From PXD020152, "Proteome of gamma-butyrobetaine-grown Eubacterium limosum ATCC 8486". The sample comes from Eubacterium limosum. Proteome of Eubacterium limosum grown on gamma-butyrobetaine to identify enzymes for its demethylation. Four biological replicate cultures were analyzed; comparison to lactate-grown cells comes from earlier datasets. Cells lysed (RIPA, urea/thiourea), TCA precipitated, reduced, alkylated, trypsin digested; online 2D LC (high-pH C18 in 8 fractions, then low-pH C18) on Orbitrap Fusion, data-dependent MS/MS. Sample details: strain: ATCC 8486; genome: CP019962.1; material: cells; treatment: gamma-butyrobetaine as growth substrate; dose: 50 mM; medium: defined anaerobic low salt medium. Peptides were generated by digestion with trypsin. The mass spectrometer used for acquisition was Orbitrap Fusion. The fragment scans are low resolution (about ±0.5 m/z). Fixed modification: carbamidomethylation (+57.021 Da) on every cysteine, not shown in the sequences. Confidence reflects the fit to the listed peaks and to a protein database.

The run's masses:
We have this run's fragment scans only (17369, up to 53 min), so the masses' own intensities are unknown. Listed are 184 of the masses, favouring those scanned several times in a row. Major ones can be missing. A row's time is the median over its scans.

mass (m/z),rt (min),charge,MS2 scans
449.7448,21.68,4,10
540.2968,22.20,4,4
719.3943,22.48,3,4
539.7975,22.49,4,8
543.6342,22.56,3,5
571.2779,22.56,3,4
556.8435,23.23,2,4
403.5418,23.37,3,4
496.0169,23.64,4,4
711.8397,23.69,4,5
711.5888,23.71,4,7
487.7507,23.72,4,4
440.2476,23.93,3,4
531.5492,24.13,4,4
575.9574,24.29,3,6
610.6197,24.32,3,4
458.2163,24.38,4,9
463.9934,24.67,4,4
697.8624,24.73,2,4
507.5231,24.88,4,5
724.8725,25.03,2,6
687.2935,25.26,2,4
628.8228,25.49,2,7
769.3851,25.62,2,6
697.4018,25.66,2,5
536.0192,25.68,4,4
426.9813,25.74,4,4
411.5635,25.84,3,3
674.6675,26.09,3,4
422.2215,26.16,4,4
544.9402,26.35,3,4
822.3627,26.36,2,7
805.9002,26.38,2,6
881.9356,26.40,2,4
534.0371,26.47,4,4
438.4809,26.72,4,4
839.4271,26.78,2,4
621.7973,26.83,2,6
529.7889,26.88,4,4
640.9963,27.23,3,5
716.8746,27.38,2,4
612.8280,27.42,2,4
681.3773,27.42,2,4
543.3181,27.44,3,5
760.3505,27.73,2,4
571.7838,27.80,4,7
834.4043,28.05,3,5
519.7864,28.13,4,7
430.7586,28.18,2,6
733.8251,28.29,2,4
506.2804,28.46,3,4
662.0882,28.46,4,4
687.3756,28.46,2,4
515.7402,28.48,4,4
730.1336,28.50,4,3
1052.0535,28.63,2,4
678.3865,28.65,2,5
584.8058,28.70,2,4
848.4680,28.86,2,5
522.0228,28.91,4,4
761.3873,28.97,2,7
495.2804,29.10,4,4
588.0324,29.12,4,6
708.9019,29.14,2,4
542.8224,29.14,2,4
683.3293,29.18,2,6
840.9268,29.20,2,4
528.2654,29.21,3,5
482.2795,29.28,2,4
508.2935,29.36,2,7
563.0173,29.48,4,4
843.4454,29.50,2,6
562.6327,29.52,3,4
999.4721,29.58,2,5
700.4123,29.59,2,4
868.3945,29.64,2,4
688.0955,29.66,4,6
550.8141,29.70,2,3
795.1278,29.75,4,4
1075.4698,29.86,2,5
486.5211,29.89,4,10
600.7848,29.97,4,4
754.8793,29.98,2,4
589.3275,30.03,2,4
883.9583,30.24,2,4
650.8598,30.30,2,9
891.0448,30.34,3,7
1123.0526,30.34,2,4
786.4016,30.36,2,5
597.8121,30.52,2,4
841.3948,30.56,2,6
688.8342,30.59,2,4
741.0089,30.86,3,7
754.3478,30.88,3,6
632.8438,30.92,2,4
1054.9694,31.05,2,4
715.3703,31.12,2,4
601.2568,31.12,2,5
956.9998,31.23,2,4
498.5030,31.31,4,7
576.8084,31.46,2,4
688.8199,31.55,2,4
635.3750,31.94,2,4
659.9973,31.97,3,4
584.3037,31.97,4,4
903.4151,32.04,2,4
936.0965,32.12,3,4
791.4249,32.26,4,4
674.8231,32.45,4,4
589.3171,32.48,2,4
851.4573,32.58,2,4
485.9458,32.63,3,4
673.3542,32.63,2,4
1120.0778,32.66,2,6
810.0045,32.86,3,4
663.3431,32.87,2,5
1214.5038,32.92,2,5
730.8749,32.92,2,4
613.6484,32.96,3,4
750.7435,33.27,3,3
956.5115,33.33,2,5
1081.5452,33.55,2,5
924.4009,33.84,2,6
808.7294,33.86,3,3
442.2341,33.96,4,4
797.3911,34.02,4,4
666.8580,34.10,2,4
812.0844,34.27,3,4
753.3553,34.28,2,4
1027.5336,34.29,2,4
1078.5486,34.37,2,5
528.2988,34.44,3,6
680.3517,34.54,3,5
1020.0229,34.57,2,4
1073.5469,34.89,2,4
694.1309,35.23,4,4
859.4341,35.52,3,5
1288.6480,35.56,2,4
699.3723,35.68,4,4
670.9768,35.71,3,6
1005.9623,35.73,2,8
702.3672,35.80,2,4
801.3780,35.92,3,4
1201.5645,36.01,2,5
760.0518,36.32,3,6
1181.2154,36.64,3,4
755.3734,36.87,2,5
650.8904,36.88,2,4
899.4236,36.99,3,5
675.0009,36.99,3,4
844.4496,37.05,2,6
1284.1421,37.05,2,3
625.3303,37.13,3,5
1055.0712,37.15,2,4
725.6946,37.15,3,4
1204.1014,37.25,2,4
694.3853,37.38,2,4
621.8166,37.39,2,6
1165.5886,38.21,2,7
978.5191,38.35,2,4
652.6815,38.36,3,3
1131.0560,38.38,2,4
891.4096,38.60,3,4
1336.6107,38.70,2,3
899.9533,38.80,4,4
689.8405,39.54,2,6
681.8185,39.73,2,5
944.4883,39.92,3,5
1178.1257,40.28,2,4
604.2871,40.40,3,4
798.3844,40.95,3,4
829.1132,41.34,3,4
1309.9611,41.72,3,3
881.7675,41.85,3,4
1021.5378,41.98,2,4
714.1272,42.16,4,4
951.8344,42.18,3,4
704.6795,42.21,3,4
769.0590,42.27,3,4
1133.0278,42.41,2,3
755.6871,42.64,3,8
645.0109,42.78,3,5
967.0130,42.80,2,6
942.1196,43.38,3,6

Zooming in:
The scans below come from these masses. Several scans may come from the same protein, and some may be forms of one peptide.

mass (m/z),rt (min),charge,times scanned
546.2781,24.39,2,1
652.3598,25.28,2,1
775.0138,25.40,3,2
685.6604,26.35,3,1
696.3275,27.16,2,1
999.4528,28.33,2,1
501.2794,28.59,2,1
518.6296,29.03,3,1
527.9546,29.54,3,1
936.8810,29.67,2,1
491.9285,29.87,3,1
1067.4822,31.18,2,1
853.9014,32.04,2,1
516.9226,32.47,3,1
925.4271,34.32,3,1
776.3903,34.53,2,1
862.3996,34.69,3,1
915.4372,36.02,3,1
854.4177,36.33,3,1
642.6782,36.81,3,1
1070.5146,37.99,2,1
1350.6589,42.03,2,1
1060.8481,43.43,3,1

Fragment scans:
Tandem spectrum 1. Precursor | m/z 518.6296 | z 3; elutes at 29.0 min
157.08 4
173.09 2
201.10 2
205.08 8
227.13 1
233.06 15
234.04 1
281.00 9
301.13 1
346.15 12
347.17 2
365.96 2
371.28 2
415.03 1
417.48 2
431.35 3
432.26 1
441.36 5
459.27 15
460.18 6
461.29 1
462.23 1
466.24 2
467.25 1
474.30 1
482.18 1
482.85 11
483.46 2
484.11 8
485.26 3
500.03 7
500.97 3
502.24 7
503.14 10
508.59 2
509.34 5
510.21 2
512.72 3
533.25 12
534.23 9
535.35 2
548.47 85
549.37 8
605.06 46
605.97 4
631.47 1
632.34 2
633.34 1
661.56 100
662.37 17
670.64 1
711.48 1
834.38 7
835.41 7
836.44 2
Shortlist:
1) TMILPEKPGLGLER (99%)
Assigned peaks:
ion	m/z
y12++	661.56
y10++	548.47
y11++	605.06
b4	459.27
b2	233.06
b3	346.15
b9++	484.11
a2	205.08
y9++	500.03
b4 iso1	460.18
y1-H2O	157.08
precursor-H2O+++	512.72
a4	431.35

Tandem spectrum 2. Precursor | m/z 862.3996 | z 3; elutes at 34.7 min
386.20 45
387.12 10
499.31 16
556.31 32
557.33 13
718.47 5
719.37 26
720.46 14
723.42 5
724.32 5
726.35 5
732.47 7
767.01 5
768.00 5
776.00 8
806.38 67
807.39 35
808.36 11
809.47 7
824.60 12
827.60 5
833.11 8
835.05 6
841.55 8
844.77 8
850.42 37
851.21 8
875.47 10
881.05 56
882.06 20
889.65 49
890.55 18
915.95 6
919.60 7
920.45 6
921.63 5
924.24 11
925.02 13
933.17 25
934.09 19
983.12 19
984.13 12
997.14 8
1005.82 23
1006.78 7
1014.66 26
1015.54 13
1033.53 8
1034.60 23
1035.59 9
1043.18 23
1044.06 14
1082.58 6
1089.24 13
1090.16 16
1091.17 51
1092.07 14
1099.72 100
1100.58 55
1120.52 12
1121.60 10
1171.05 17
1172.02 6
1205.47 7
Shortlist:
1) QDYPDVHFMCGLSNISYGLPNR isolated at M+2 (98%)
Assigned peaks:
ion	m/z
b19++	1099.72
y7	806.38
b15++	889.65
y3	386.20
y7 iso1	807.39
y5	556.31
y6	719.37
b17++	1014.66
b16++	933.17
b18++	1043.18
y17++	983.12
y4	499.31
y6 iso1	720.46
y5 iso1	557.33
y19++	1089.24
y10	1120.52
y3 iso1	387.12
y10 iso1	1121.60
y9	1033.53
b13++	776.00
b14++	833.11
y8	919.60
b12++	732.47
b13-H2O++	767.01
b6	718.47
b12-H2O++	723.42

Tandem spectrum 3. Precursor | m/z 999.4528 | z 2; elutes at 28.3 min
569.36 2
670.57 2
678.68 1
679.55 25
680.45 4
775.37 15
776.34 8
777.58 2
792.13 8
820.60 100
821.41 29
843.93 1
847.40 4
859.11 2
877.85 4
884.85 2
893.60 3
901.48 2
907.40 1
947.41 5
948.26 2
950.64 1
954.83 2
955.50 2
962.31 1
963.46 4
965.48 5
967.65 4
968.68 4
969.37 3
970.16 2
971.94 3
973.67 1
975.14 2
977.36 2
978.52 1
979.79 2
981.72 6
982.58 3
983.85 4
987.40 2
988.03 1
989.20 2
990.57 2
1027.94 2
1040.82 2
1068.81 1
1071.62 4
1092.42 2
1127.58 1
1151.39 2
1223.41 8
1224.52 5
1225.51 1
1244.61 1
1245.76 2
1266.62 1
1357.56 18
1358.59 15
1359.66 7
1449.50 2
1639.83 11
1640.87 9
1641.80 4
Shortlist:
1) IVVLCM(+15.99)DSTGMPETSADR (90%)
Assigned peaks:
ion	m/z
y7	775.37
b11	1223.41
y7 iso1	776.34
b11 iso1	1224.52
b7	847.40
y9	963.46
y16++	893.60
b10	1092.42

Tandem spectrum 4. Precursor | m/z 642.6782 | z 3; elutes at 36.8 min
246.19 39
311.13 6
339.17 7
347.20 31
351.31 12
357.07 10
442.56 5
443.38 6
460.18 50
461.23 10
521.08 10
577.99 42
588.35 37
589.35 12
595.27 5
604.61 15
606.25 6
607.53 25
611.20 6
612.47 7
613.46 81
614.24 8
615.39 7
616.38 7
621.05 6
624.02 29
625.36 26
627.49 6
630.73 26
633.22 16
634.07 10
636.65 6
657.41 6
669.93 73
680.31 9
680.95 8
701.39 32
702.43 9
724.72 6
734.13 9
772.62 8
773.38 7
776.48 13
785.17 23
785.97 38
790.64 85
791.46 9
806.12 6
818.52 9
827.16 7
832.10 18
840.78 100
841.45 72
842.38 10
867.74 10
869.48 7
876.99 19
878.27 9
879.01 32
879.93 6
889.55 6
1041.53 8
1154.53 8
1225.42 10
Shortlist:
1) VASVPEDDVELAIQLTAR (99%)
Assigned peaks:
ion	m/z
b16++	840.78
b15++	790.64
b12++	613.46
b13++	669.93
y4	460.18
b11++	577.99
y2	246.19
y5	588.35
y6	701.39
y3	347.20
b16-H2O++	832.10
y14-H2O++	776.48
y5 iso1	589.35
y6++	351.31
y4 iso1	461.23
b4	357.07
b10++	521.08
y16++	878.27
y6 iso1	702.43
b14++	734.13
b7-H2O	680.31
b10	1041.53
b11	1154.53
b4-H2O	339.17
y16-H2O++	869.48
precursor-H2O+++	636.65

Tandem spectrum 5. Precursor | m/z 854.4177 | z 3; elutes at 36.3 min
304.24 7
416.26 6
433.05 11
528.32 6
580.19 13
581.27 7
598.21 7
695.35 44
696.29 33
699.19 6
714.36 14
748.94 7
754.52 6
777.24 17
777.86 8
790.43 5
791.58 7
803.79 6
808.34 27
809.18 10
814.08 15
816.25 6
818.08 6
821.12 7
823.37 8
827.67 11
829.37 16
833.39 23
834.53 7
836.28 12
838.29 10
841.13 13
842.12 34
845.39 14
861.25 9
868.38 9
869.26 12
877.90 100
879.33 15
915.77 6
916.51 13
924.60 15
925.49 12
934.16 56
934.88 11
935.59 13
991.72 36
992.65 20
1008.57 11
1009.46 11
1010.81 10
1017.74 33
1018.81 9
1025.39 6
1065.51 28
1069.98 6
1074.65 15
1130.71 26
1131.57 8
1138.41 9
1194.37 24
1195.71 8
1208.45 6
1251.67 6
Shortlist:
1) TAEIIWQPDEKIEEALDFEER (99%)
Assigned peaks:
ion	m/z
b15++	877.90
b16++	934.16
y5	695.35
b17++	991.72
b14++	842.12
y16++	1017.74
y6	808.34
y18++	1130.71
b14-NH3++ or b14-H2O++	833.39
b13++	777.24
y7	879.33
y15++	924.60
b6	714.36
y4	580.19
y16-H2O++ or y8	1008.57
y3	433.05
y6 iso1	809.18
b15-H2O++	868.38
y2	304.24
y12++	754.52
b5	528.32

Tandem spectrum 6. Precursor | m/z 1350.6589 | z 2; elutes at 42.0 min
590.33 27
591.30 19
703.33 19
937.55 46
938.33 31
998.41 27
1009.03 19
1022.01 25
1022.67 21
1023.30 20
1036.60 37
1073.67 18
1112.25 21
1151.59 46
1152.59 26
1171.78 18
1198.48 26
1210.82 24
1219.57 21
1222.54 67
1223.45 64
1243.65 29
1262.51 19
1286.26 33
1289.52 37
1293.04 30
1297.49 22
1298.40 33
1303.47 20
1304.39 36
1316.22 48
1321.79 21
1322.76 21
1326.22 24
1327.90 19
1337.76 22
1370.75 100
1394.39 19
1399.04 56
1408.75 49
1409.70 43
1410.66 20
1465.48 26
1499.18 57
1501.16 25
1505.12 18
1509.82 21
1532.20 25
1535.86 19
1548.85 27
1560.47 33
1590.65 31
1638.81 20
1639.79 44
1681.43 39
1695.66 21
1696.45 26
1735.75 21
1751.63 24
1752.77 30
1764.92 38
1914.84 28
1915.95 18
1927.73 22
Shortlist:
1) GWVDVNDYLETSVADVYAIGDVTAK (99%)
Assigned peaks:
ion	m/z
y12	1222.54
y12 iso1	1223.45
y14	1408.75
y9	937.55
y11	1151.59
y14 iso1	1409.70
y10	1036.60
y18	1914.84
y6	590.33
y11 iso1	1152.59
y13	1321.79
y15	1509.82
y16	1638.81
y7	703.33
y18 iso1	1915.95

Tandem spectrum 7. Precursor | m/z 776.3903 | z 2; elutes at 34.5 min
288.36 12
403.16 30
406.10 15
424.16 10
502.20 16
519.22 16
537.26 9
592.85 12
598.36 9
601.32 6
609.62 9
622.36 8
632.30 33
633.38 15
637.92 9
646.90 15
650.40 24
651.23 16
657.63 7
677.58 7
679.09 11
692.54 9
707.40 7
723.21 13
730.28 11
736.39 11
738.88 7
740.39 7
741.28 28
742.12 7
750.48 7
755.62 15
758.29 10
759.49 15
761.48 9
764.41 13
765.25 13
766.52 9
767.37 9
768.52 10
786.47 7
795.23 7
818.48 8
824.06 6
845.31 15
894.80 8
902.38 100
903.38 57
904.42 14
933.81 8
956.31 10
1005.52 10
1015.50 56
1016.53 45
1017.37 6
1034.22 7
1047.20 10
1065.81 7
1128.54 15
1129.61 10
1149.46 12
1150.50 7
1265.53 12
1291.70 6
Shortlist:
1) EMYIIGDEVVDLR (99%)
Assigned peaks:
ion	m/z
y8	902.38
y8 iso1	903.38
y9	1015.50
y9 iso1	1016.53
b5-H2O	632.30
y3	403.16
b5	650.40
y4	502.20
b4-H2O	519.22
b5-H2O iso1	633.38
y10	1128.54
y7	845.31
b3-H2O	406.10
b10	1149.46
y6	730.28
y10 iso1	1129.61
b3	424.16
precursor-H2O++	767.37
b4	537.26
a5	622.36
b6	707.40
b10 iso1	1150.50
y5	601.32
y11	1291.70

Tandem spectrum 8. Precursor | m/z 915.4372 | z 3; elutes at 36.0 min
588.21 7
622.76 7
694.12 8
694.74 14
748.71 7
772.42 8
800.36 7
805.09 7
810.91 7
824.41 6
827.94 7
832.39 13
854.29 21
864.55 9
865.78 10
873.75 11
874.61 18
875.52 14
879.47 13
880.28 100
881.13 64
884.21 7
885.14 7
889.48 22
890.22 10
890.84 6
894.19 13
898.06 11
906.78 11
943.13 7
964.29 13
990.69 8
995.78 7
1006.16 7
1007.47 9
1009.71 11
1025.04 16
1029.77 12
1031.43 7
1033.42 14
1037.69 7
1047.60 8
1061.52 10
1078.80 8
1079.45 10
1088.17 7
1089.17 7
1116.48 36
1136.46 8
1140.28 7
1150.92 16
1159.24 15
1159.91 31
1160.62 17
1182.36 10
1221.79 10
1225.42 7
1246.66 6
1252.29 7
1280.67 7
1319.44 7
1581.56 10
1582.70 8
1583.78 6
Shortlist:
1) ALEISGCSAQEVIHIGDSMASDVAGAR (99%)
Assigned peaks:
ion	m/z
y22++	1116.48
y23++	1159.91
b9	889.48
y25+++	854.29
y19++ or y10	964.29
b24++	1221.79
y11-H2O	1061.52
y11	1079.45
y17++	864.55
y20++	1007.47
y12	1136.46
y14++	694.12
y6	588.21
b14++	748.71
y25++	1280.67
b16-H2O++	824.41
b17++	890.84

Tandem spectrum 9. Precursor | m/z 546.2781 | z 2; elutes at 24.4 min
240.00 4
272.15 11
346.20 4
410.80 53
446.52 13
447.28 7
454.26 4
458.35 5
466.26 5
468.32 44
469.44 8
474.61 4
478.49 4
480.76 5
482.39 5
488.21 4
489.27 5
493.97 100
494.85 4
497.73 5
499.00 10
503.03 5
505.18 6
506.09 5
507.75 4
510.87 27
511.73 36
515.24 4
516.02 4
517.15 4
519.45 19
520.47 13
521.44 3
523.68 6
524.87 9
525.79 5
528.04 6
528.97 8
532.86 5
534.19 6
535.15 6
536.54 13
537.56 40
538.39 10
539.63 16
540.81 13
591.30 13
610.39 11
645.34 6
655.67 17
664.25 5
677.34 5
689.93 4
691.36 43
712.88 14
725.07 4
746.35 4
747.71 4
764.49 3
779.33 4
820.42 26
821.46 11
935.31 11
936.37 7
Shortlist:
1) GVDPIYTGNR (99%)
Assigned peaks:
ion	m/z
y7++	410.80
y8++	468.32
precursor-H2O++	537.56
y7	820.42
y7 iso1	821.46
b3	272.15
y5	610.39
y8	935.31
y8 iso1	936.37
b6	645.34
b5	482.39
y3	346.20
b7	746.35

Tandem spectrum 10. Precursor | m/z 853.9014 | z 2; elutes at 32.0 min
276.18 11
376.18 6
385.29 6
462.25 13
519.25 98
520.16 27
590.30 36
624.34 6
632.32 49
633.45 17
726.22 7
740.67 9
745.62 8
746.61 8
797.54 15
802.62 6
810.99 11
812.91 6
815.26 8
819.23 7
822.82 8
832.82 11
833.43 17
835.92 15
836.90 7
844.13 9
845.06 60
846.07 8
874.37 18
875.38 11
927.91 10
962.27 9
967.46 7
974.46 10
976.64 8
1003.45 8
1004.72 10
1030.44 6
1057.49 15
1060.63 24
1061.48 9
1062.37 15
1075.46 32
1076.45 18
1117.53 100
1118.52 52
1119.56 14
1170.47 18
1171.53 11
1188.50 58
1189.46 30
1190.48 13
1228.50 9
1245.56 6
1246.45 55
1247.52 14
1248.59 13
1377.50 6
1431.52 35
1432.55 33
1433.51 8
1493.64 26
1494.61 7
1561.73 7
Shortlist:
1) ITDMEGGEEIIGWEK (99%)
Assigned peaks:
ion	m/z
y10	1117.53
y4	519.25
precursor-H2O++	845.06
b11	1188.50
y11	1246.45
y10 iso1	1118.52
y5	632.32
b5	590.30
b13	1431.52
b13 iso1	1432.55
b10	1075.46
b11 iso1	1189.46
y4 iso1	520.16
y9	1060.63
b11-H2O	1170.47
b10 iso1	1076.45
y7	874.37
b8	833.43
y5 iso1	633.45
b10-H2O	1057.49
y14++	797.54
y11 iso1	1247.52
y3	462.25
b11-H2O iso1	1171.53
y2	276.18
y7 iso1	875.38
b9	962.27
y11-H2O or b12-NH3	1228.50
y9 iso1	1061.48
y6	745.62
y8	1003.45
b8-H2O	815.26
b12	1245.56
y12	1377.50

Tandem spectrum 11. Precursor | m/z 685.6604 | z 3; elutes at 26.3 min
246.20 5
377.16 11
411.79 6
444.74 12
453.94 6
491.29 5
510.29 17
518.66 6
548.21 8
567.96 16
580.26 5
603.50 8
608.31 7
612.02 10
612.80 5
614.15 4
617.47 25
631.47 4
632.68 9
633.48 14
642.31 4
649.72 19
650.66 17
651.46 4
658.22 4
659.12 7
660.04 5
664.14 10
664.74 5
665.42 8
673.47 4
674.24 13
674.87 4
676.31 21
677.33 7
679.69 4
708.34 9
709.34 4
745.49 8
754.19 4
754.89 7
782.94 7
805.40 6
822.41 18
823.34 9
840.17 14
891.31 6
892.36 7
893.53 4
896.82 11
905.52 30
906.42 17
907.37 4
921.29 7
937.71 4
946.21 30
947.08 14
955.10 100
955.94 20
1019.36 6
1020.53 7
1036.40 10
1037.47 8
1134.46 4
Shortlist:
1) KQADAGATYIDVNCGNMVK (99%)
Assigned peaks:
ion	m/z
b18++	955.10
b17++	905.52
b12++	617.47
y7	822.41
b10++	510.29
b11++	567.96
b16++	840.17
b13++	674.24
b9-H2O++	444.74
y3	377.16
y9	1036.40
y7 iso1	823.34
y6	708.34
y5	548.21
y9 iso1	1037.47
b13-H2O++	665.42
b12-H2O++	608.31
b15++	782.94
y7++	411.79
b9++	453.94
y9++	518.66
y7-NH3	805.40
y2	246.20
y4	491.29
y6 iso1	709.34
b11	1134.46
b7	642.31

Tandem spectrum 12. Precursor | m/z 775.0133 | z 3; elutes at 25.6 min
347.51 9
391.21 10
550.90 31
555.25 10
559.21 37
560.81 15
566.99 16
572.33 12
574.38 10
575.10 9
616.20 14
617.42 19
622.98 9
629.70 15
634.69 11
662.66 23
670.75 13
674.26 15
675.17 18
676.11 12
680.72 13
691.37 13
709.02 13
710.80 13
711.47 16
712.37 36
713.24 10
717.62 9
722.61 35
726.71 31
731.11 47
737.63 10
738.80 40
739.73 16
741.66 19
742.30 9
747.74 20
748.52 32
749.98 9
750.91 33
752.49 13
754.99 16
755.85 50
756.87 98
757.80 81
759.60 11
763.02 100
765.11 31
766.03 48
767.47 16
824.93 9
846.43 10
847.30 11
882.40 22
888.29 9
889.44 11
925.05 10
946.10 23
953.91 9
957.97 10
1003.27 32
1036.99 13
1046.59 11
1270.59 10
Shortlist:
1) TSENDSDERIEAEATDPDLSK isolated at M+1 (99%)
Assigned peaks:
ion	m/z
b13++	738.80
y5	559.21
y19+++	712.37
y13++	722.61
y18++	1003.27
y17++	946.10
b16++	882.40
y6 or b12++	674.26
b6-H2O	616.20
y10	1046.59
b10++	574.38
y8	846.43
b15++	824.93
y16++	888.29

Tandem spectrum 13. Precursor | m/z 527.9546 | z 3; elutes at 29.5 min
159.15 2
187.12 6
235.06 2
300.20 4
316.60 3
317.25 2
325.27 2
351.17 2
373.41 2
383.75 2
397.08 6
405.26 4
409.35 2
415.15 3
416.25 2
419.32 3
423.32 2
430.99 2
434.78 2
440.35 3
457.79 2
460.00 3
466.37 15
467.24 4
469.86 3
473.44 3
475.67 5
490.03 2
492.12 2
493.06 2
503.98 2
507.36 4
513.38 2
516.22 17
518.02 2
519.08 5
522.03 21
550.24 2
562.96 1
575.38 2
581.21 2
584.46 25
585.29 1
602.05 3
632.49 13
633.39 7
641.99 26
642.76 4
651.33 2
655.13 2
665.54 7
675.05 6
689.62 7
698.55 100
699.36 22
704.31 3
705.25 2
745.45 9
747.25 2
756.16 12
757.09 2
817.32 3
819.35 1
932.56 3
Shortlist:
1) ADLDAHLTLTDVAVK (99%)
Assigned peaks:
ion	m/z
y13++	698.55
y12++	641.99
y11++	584.46
precursor-H2O+++	522.03
y13+++	466.37
y6	632.49
y14++	756.16
y7	745.45
b2	187.12
b4	415.15
b8++	419.32
b9-H2O	932.56
y3	317.25
y5-H2O	513.38
y7++	373.41

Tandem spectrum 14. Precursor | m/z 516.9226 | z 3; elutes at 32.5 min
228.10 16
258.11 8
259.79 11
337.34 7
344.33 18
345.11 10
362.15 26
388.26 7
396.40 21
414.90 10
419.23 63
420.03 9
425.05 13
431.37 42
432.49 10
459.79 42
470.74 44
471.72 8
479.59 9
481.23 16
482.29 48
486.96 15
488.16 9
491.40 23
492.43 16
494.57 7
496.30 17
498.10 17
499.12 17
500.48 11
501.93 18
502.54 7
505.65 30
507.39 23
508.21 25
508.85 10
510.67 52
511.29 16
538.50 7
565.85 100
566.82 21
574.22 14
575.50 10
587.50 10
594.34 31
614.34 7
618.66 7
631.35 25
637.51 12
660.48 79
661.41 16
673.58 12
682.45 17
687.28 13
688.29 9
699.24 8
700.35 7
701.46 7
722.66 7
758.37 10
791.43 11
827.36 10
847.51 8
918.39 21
Shortlist:
1) NAECVLACIVGSQK (99%)
Assigned peaks:
ion	m/z
b10++	565.85
y4	419.23
b8++	459.79
b11++	594.34
y3	362.15
y6	631.35
b9-H2O++	507.39
b8	918.39
y7++	396.40
y12++	682.45
b5	574.22
b6	687.28
y5++	259.79
y7	791.43
b7	758.37
y2-NH3	258.11
y6-NH3	614.34

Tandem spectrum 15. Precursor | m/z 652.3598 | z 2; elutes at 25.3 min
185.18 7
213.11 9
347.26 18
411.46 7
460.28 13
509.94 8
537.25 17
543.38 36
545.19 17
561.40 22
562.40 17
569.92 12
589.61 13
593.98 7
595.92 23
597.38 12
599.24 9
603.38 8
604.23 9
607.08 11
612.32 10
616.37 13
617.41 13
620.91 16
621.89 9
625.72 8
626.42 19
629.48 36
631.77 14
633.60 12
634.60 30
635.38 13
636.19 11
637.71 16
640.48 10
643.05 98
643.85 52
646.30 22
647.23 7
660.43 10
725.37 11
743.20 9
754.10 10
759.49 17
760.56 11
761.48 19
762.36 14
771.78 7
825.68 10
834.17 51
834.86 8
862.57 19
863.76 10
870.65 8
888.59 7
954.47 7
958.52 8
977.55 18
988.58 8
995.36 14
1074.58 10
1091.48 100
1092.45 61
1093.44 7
Shortlist:
1) VINDTTVTIAEK (99%)
Assigned peaks:
ion	m/z
y10	1091.48
precursor-H2O++	643.05
y10 iso1	1092.45
b5	543.38
y5	561.40
y8	862.57
b6-H2O	626.42
y7	761.48
y3	347.26
y9	977.55
a6	616.37
y4	460.28
b7-H2O	725.37
y6	660.43
y10-NH3	1074.58
y8 iso1	863.76
b2	213.11
y11-H2O++	593.98
a2	185.18

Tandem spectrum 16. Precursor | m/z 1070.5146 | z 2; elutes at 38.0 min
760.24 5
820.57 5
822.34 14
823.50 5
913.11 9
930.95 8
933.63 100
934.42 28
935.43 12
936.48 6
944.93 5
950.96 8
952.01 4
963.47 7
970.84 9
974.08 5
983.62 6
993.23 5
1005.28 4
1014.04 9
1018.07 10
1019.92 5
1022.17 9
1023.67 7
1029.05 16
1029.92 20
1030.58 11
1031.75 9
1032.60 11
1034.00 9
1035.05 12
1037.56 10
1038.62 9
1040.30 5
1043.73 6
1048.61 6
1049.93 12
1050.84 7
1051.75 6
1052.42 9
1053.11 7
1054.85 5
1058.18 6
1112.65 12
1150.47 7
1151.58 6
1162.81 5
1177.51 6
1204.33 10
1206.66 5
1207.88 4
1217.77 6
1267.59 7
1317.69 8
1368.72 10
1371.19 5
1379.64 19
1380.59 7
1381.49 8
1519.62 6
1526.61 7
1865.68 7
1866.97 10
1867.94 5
Shortlist:
1) LCPELFSDEILSDSLSADK isolated at M+1 (99%)
Assigned peaks:
ion	m/z
y17++	933.63
y13	1379.64
y8	822.34
y10-H2O	1030.58
b10	1204.33
y10-H2O iso1	1031.75
b11	1317.69
y13 iso1	1380.59
y14	1526.61
b13	1519.62
y11	1177.51
y10	1048.61
y8 iso1	823.50
y15++	820.57
b6	760.24

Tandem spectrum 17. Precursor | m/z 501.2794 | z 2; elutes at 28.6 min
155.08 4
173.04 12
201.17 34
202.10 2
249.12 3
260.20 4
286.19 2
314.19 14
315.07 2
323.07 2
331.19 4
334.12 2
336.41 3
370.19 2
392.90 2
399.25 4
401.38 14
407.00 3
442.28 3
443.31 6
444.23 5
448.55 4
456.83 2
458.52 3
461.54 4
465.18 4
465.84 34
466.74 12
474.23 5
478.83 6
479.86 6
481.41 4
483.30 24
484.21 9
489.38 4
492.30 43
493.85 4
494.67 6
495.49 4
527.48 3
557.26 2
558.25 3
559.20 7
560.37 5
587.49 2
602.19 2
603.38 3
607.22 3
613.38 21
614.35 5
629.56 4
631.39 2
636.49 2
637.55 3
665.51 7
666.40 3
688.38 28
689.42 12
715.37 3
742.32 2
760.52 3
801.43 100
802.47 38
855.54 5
Shortlist:
1) AELEDLALK (99%)
Assigned peaks:
ion	m/z
y7	801.43
precursor-H2O++	492.30
y7 iso1	802.47
b2	201.17
y8++	465.84
y6	688.38
b3	314.19
y7++	401.38
y6 iso1	689.42
a2	173.04
b4	443.31
b8	855.54
y3	331.19
y2	260.20
b5	558.25
b7	742.32
a3	286.19

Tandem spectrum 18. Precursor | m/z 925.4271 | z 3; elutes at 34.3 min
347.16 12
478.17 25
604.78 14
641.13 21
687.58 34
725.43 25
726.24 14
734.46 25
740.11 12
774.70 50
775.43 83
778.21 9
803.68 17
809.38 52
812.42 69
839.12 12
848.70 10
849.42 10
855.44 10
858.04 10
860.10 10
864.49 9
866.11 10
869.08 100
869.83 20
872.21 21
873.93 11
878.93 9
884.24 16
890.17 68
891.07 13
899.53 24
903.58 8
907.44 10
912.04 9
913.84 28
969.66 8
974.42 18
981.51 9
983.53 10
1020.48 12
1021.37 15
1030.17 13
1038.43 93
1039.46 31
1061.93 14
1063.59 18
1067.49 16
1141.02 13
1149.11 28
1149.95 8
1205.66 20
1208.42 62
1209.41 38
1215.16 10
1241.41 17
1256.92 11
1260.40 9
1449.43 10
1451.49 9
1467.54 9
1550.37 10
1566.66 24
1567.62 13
Shortlist:
1) VLGGNSNTFETDMTVGINDPAYMAEK (90%)
Assigned peaks:
ion	m/z
b17++	869.08
y9	1038.43
b16++	812.42
y11	1208.42
y7	809.38
b15-H2O++	774.70
y11 iso1	1209.41
y9 iso1	1039.46
b22++	1149.11
b14++	734.46
y4	478.17
b15	1566.66
y5	641.13
b23-H2O++	1205.66
b19-H2O++	974.42
y9-NH3	1021.37
y11++	604.78
b15 iso1	1567.62
y3	347.16
b19++	983.53
b14	1467.54

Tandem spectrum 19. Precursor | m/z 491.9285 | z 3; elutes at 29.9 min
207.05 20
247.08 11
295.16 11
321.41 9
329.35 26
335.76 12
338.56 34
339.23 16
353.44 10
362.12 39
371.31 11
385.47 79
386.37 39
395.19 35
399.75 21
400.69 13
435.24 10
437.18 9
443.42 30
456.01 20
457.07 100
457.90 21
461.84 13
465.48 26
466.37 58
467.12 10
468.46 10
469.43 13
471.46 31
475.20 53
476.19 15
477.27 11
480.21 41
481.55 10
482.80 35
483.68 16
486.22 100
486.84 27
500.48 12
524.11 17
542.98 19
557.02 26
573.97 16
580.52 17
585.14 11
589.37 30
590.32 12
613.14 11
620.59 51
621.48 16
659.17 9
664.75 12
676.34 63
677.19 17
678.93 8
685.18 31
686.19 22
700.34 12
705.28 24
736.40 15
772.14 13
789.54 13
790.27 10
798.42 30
Shortlist:
1) SFAHEIISNLSQK (99%)
Assigned peaks:
ion	m/z
precursor-H2O+++	486.22
y6	676.34
y4	475.20
y11++	620.59
y3	362.12
y7++	395.19
y6++	338.56
b6	685.18
y5	589.37
b7	798.42
b10++	557.02
b7++	399.75
a2	207.05
y6 iso1	677.19
y4 iso1	476.19
y7	789.54
b9++	500.48
y5 iso1	590.32
y10++	585.14

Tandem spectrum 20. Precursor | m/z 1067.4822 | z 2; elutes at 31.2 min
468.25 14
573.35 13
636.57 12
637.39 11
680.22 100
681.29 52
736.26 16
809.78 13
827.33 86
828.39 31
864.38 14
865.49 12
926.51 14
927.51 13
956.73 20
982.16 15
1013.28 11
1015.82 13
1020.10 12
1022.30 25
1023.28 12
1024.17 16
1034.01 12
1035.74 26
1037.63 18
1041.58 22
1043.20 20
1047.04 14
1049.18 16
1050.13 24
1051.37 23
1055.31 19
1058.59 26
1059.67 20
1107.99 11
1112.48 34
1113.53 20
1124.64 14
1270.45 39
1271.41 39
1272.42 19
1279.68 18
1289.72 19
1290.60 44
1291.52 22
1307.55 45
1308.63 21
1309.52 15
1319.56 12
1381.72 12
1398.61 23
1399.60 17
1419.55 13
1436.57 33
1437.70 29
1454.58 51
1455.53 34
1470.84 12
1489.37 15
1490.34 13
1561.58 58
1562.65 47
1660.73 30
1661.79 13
Shortlist:
1) SN(+0.98)GVDVYQGTGEVFPDYSAK (90%)
Assigned peaks:
ion	m/z
y6	680.22
y7	827.33
y14	1561.58
y6 iso1	681.29
b14	1454.58
y14 iso1	1562.65
b13	1307.55
y12 iso1	1271.41
y12	1270.45
b14 iso1	1455.53
y10	1112.48
b14-H2O	1436.57
y7 iso1	828.39
y15	1660.73
b14-H2O iso1	1437.70
precursor-H2O++	1058.59
b10	1022.30
y13	1398.61
b13 iso1	1308.63
y10 iso1	1113.53
y9	1055.31
y13 iso1	1399.60
y19++	1024.17
b7	736.26
y8	926.51
y4	468.25
b8	864.38
y15 iso1	1661.79
b10 iso1	1023.28

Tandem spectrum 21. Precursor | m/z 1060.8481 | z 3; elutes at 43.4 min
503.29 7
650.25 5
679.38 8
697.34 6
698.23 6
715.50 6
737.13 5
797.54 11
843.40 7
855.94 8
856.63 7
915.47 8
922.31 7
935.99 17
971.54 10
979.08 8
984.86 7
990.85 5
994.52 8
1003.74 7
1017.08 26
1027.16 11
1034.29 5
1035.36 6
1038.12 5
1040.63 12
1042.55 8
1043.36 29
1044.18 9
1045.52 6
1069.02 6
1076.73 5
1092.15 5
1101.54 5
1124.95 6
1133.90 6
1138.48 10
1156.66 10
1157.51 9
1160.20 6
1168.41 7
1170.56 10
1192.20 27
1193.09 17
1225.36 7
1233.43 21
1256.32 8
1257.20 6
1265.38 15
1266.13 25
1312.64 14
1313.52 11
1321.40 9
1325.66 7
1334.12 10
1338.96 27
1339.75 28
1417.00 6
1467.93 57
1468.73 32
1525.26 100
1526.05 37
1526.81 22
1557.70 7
Shortlist: not identified

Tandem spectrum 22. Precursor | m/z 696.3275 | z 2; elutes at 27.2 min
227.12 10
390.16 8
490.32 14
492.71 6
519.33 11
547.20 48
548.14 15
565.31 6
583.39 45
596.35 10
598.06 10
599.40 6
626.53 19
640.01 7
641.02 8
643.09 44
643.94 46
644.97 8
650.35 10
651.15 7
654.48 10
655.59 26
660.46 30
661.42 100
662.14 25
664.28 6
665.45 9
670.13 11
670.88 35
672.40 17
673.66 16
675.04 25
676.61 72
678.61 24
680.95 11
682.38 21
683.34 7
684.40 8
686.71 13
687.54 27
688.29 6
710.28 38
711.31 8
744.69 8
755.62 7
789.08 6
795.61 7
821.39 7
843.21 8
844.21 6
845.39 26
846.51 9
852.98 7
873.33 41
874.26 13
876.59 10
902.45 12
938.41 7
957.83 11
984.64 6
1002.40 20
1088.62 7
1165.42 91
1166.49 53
Shortlist:
1) IIYEYYGGEER (99%)
Assigned peaks:
ion	m/z
y9	1165.42
y9 iso1	1166.49
y5	547.20
y9++	583.39
y7	873.33
y6	710.28
precursor-H2O++	687.54
b6	845.39
b5	682.38
y8	1002.40
y5 iso1	548.14
y4	490.32
y7 iso1	874.26
b7	902.45
b4	519.33
b2	227.12
b6 iso1	846.51
y6 iso1	711.31
b3	390.16
b5 iso1	683.34
b9	1088.62
y10++	640.01
b5-H2O	664.28
y8-H2O++	492.71

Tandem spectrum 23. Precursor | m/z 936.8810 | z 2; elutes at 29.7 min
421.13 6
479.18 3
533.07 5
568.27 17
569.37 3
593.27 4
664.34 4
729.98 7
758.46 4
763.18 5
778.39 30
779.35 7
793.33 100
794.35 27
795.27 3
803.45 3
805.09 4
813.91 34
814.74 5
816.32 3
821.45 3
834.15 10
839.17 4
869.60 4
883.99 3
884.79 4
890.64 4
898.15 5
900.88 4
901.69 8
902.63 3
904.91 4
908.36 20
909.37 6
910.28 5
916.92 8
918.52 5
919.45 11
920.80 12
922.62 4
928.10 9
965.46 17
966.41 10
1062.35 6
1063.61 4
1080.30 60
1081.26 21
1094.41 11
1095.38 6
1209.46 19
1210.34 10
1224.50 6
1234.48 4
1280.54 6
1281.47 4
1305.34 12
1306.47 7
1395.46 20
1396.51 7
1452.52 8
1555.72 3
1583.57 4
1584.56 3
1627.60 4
Shortlist: not identified

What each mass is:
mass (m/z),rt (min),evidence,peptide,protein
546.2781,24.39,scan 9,GVDPIYTGNR,Exopolyphosphatase (A0AAC9QYN0)
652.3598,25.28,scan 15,VINDTTVTIAEK,rplI
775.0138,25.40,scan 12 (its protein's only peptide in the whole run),TSENDSDERIEAEATDPDLSK isolated at M+1,L-carnitine/gamma-butyrobetaine antiporter (A0AAC9QSV2) (rests on one peptide)
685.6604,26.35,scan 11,KQADAGATYIDVNCGNMVK,Methyltransferase-II (A0A191T864)
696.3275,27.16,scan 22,IIYEYYGGEER,Exopolyphosphatase (A0AAC9QYN0)
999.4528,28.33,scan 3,IVVLCM(+15.99)DSTGMPETSADR,Methyltransferase-II (A0A191T864)
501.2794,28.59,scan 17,AELEDLALK,GTP diphosphokinase (A0AAC9W372)
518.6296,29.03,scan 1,TMILPEKPGLGLER,Dipeptide epimerase (A0AAC9W3Q7)
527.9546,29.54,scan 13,ADLDAHLTLTDVAVK,Dipeptide epimerase (A0AAC9W3Q7)
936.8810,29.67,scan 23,unknown,-
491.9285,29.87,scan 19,SFAHEIISNLSQK,Sugar-binding transcriptional regulator (A0AAC9W1T3)
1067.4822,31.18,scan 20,SN(+0.98)GVDVYQGTGEVFPDYSAK,Dihydrolipoyl dehydrogenase (A0AAC9QVJ8)
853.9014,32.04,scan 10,ITDMEGGEEIIGWEK,Dihydrolipoyl dehydrogenase (A0AAC9QVJ8)
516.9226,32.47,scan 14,NAECVLACIVGSQK,Sugar-binding transcriptional regulator (A0AAC9W1T3)
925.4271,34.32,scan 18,VLGGNSNTFETDMTVGINDPAYMAEK,Dipeptide epimerase (A0AAC9W3Q7)
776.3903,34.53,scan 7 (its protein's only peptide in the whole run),EMYIIGDEVVDLR,Lipoprotein (A0ABT5UR70) (rests on one peptide)
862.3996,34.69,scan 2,QDYPDVHFMCGLSNISYGLPNR isolated at M+2,Methyltransferase-II (A0A191T864)
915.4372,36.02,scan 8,ALEISGCSAQEVIHIGDSMASDVAGAR,Hydrolase of the HAD superfamily (A0AAC9W530)
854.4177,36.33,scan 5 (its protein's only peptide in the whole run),TAEIIWQPDEKIEEALDFEER,HTH gntR-type domain-containing protein (A0AAC9QXD8) (rests on one peptide)
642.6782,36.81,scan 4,VASVPEDDVELAIQLTAR,Sugar-binding transcriptional regulator (A0AAC9W1T3)
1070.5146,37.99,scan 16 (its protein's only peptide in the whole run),LCPELFSDEILSDSLSADK isolated at M+1,Uncharacterized protein (A0AAC9W4K1) (rests on one peptide)
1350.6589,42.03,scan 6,GWVDVNDYLETSVADVYAIGDVTAK,Dihydrolipoyl dehydrogenase (A0AAC9QVJ8)
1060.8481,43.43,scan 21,unknown,-

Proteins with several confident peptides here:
- Scans 1, 13 and 18: 3 peptides of Dipeptide epimerase (B2M23_13700, A0AAC9W3Q7). These scans cover residues 121-146, 317-331 and 341-354 of its 354 residues.
- Scans 2, 3 and 11: 3 peptides of Methyltransferase-II (A0A191T864). These scans cover residues 34-52, 121-138 and 187-208 of its 271 residues.
- Scans 4, 14 and 19: 3 peptides of Sugar-binding transcriptional regulator (B2M23_00930, A0AAC9W1T3). These scans cover residues 78-95, 150-162 and 271-284 of its 320 residues.
- Scans 6, 10 and 20: 3 peptides of Dihydrolipoyl dehydrogenase (B2M23_13215, A0AAC9QVJ8). These scans cover residues 109-143 and 295-319 of its 474 residues.
- Scans 9 and 22: 2 peptides of Exopolyphosphatase (B2M23_20365, A0AAC9QYN0). These scans cover residues 90-100 and 213-222 of its 303 residues.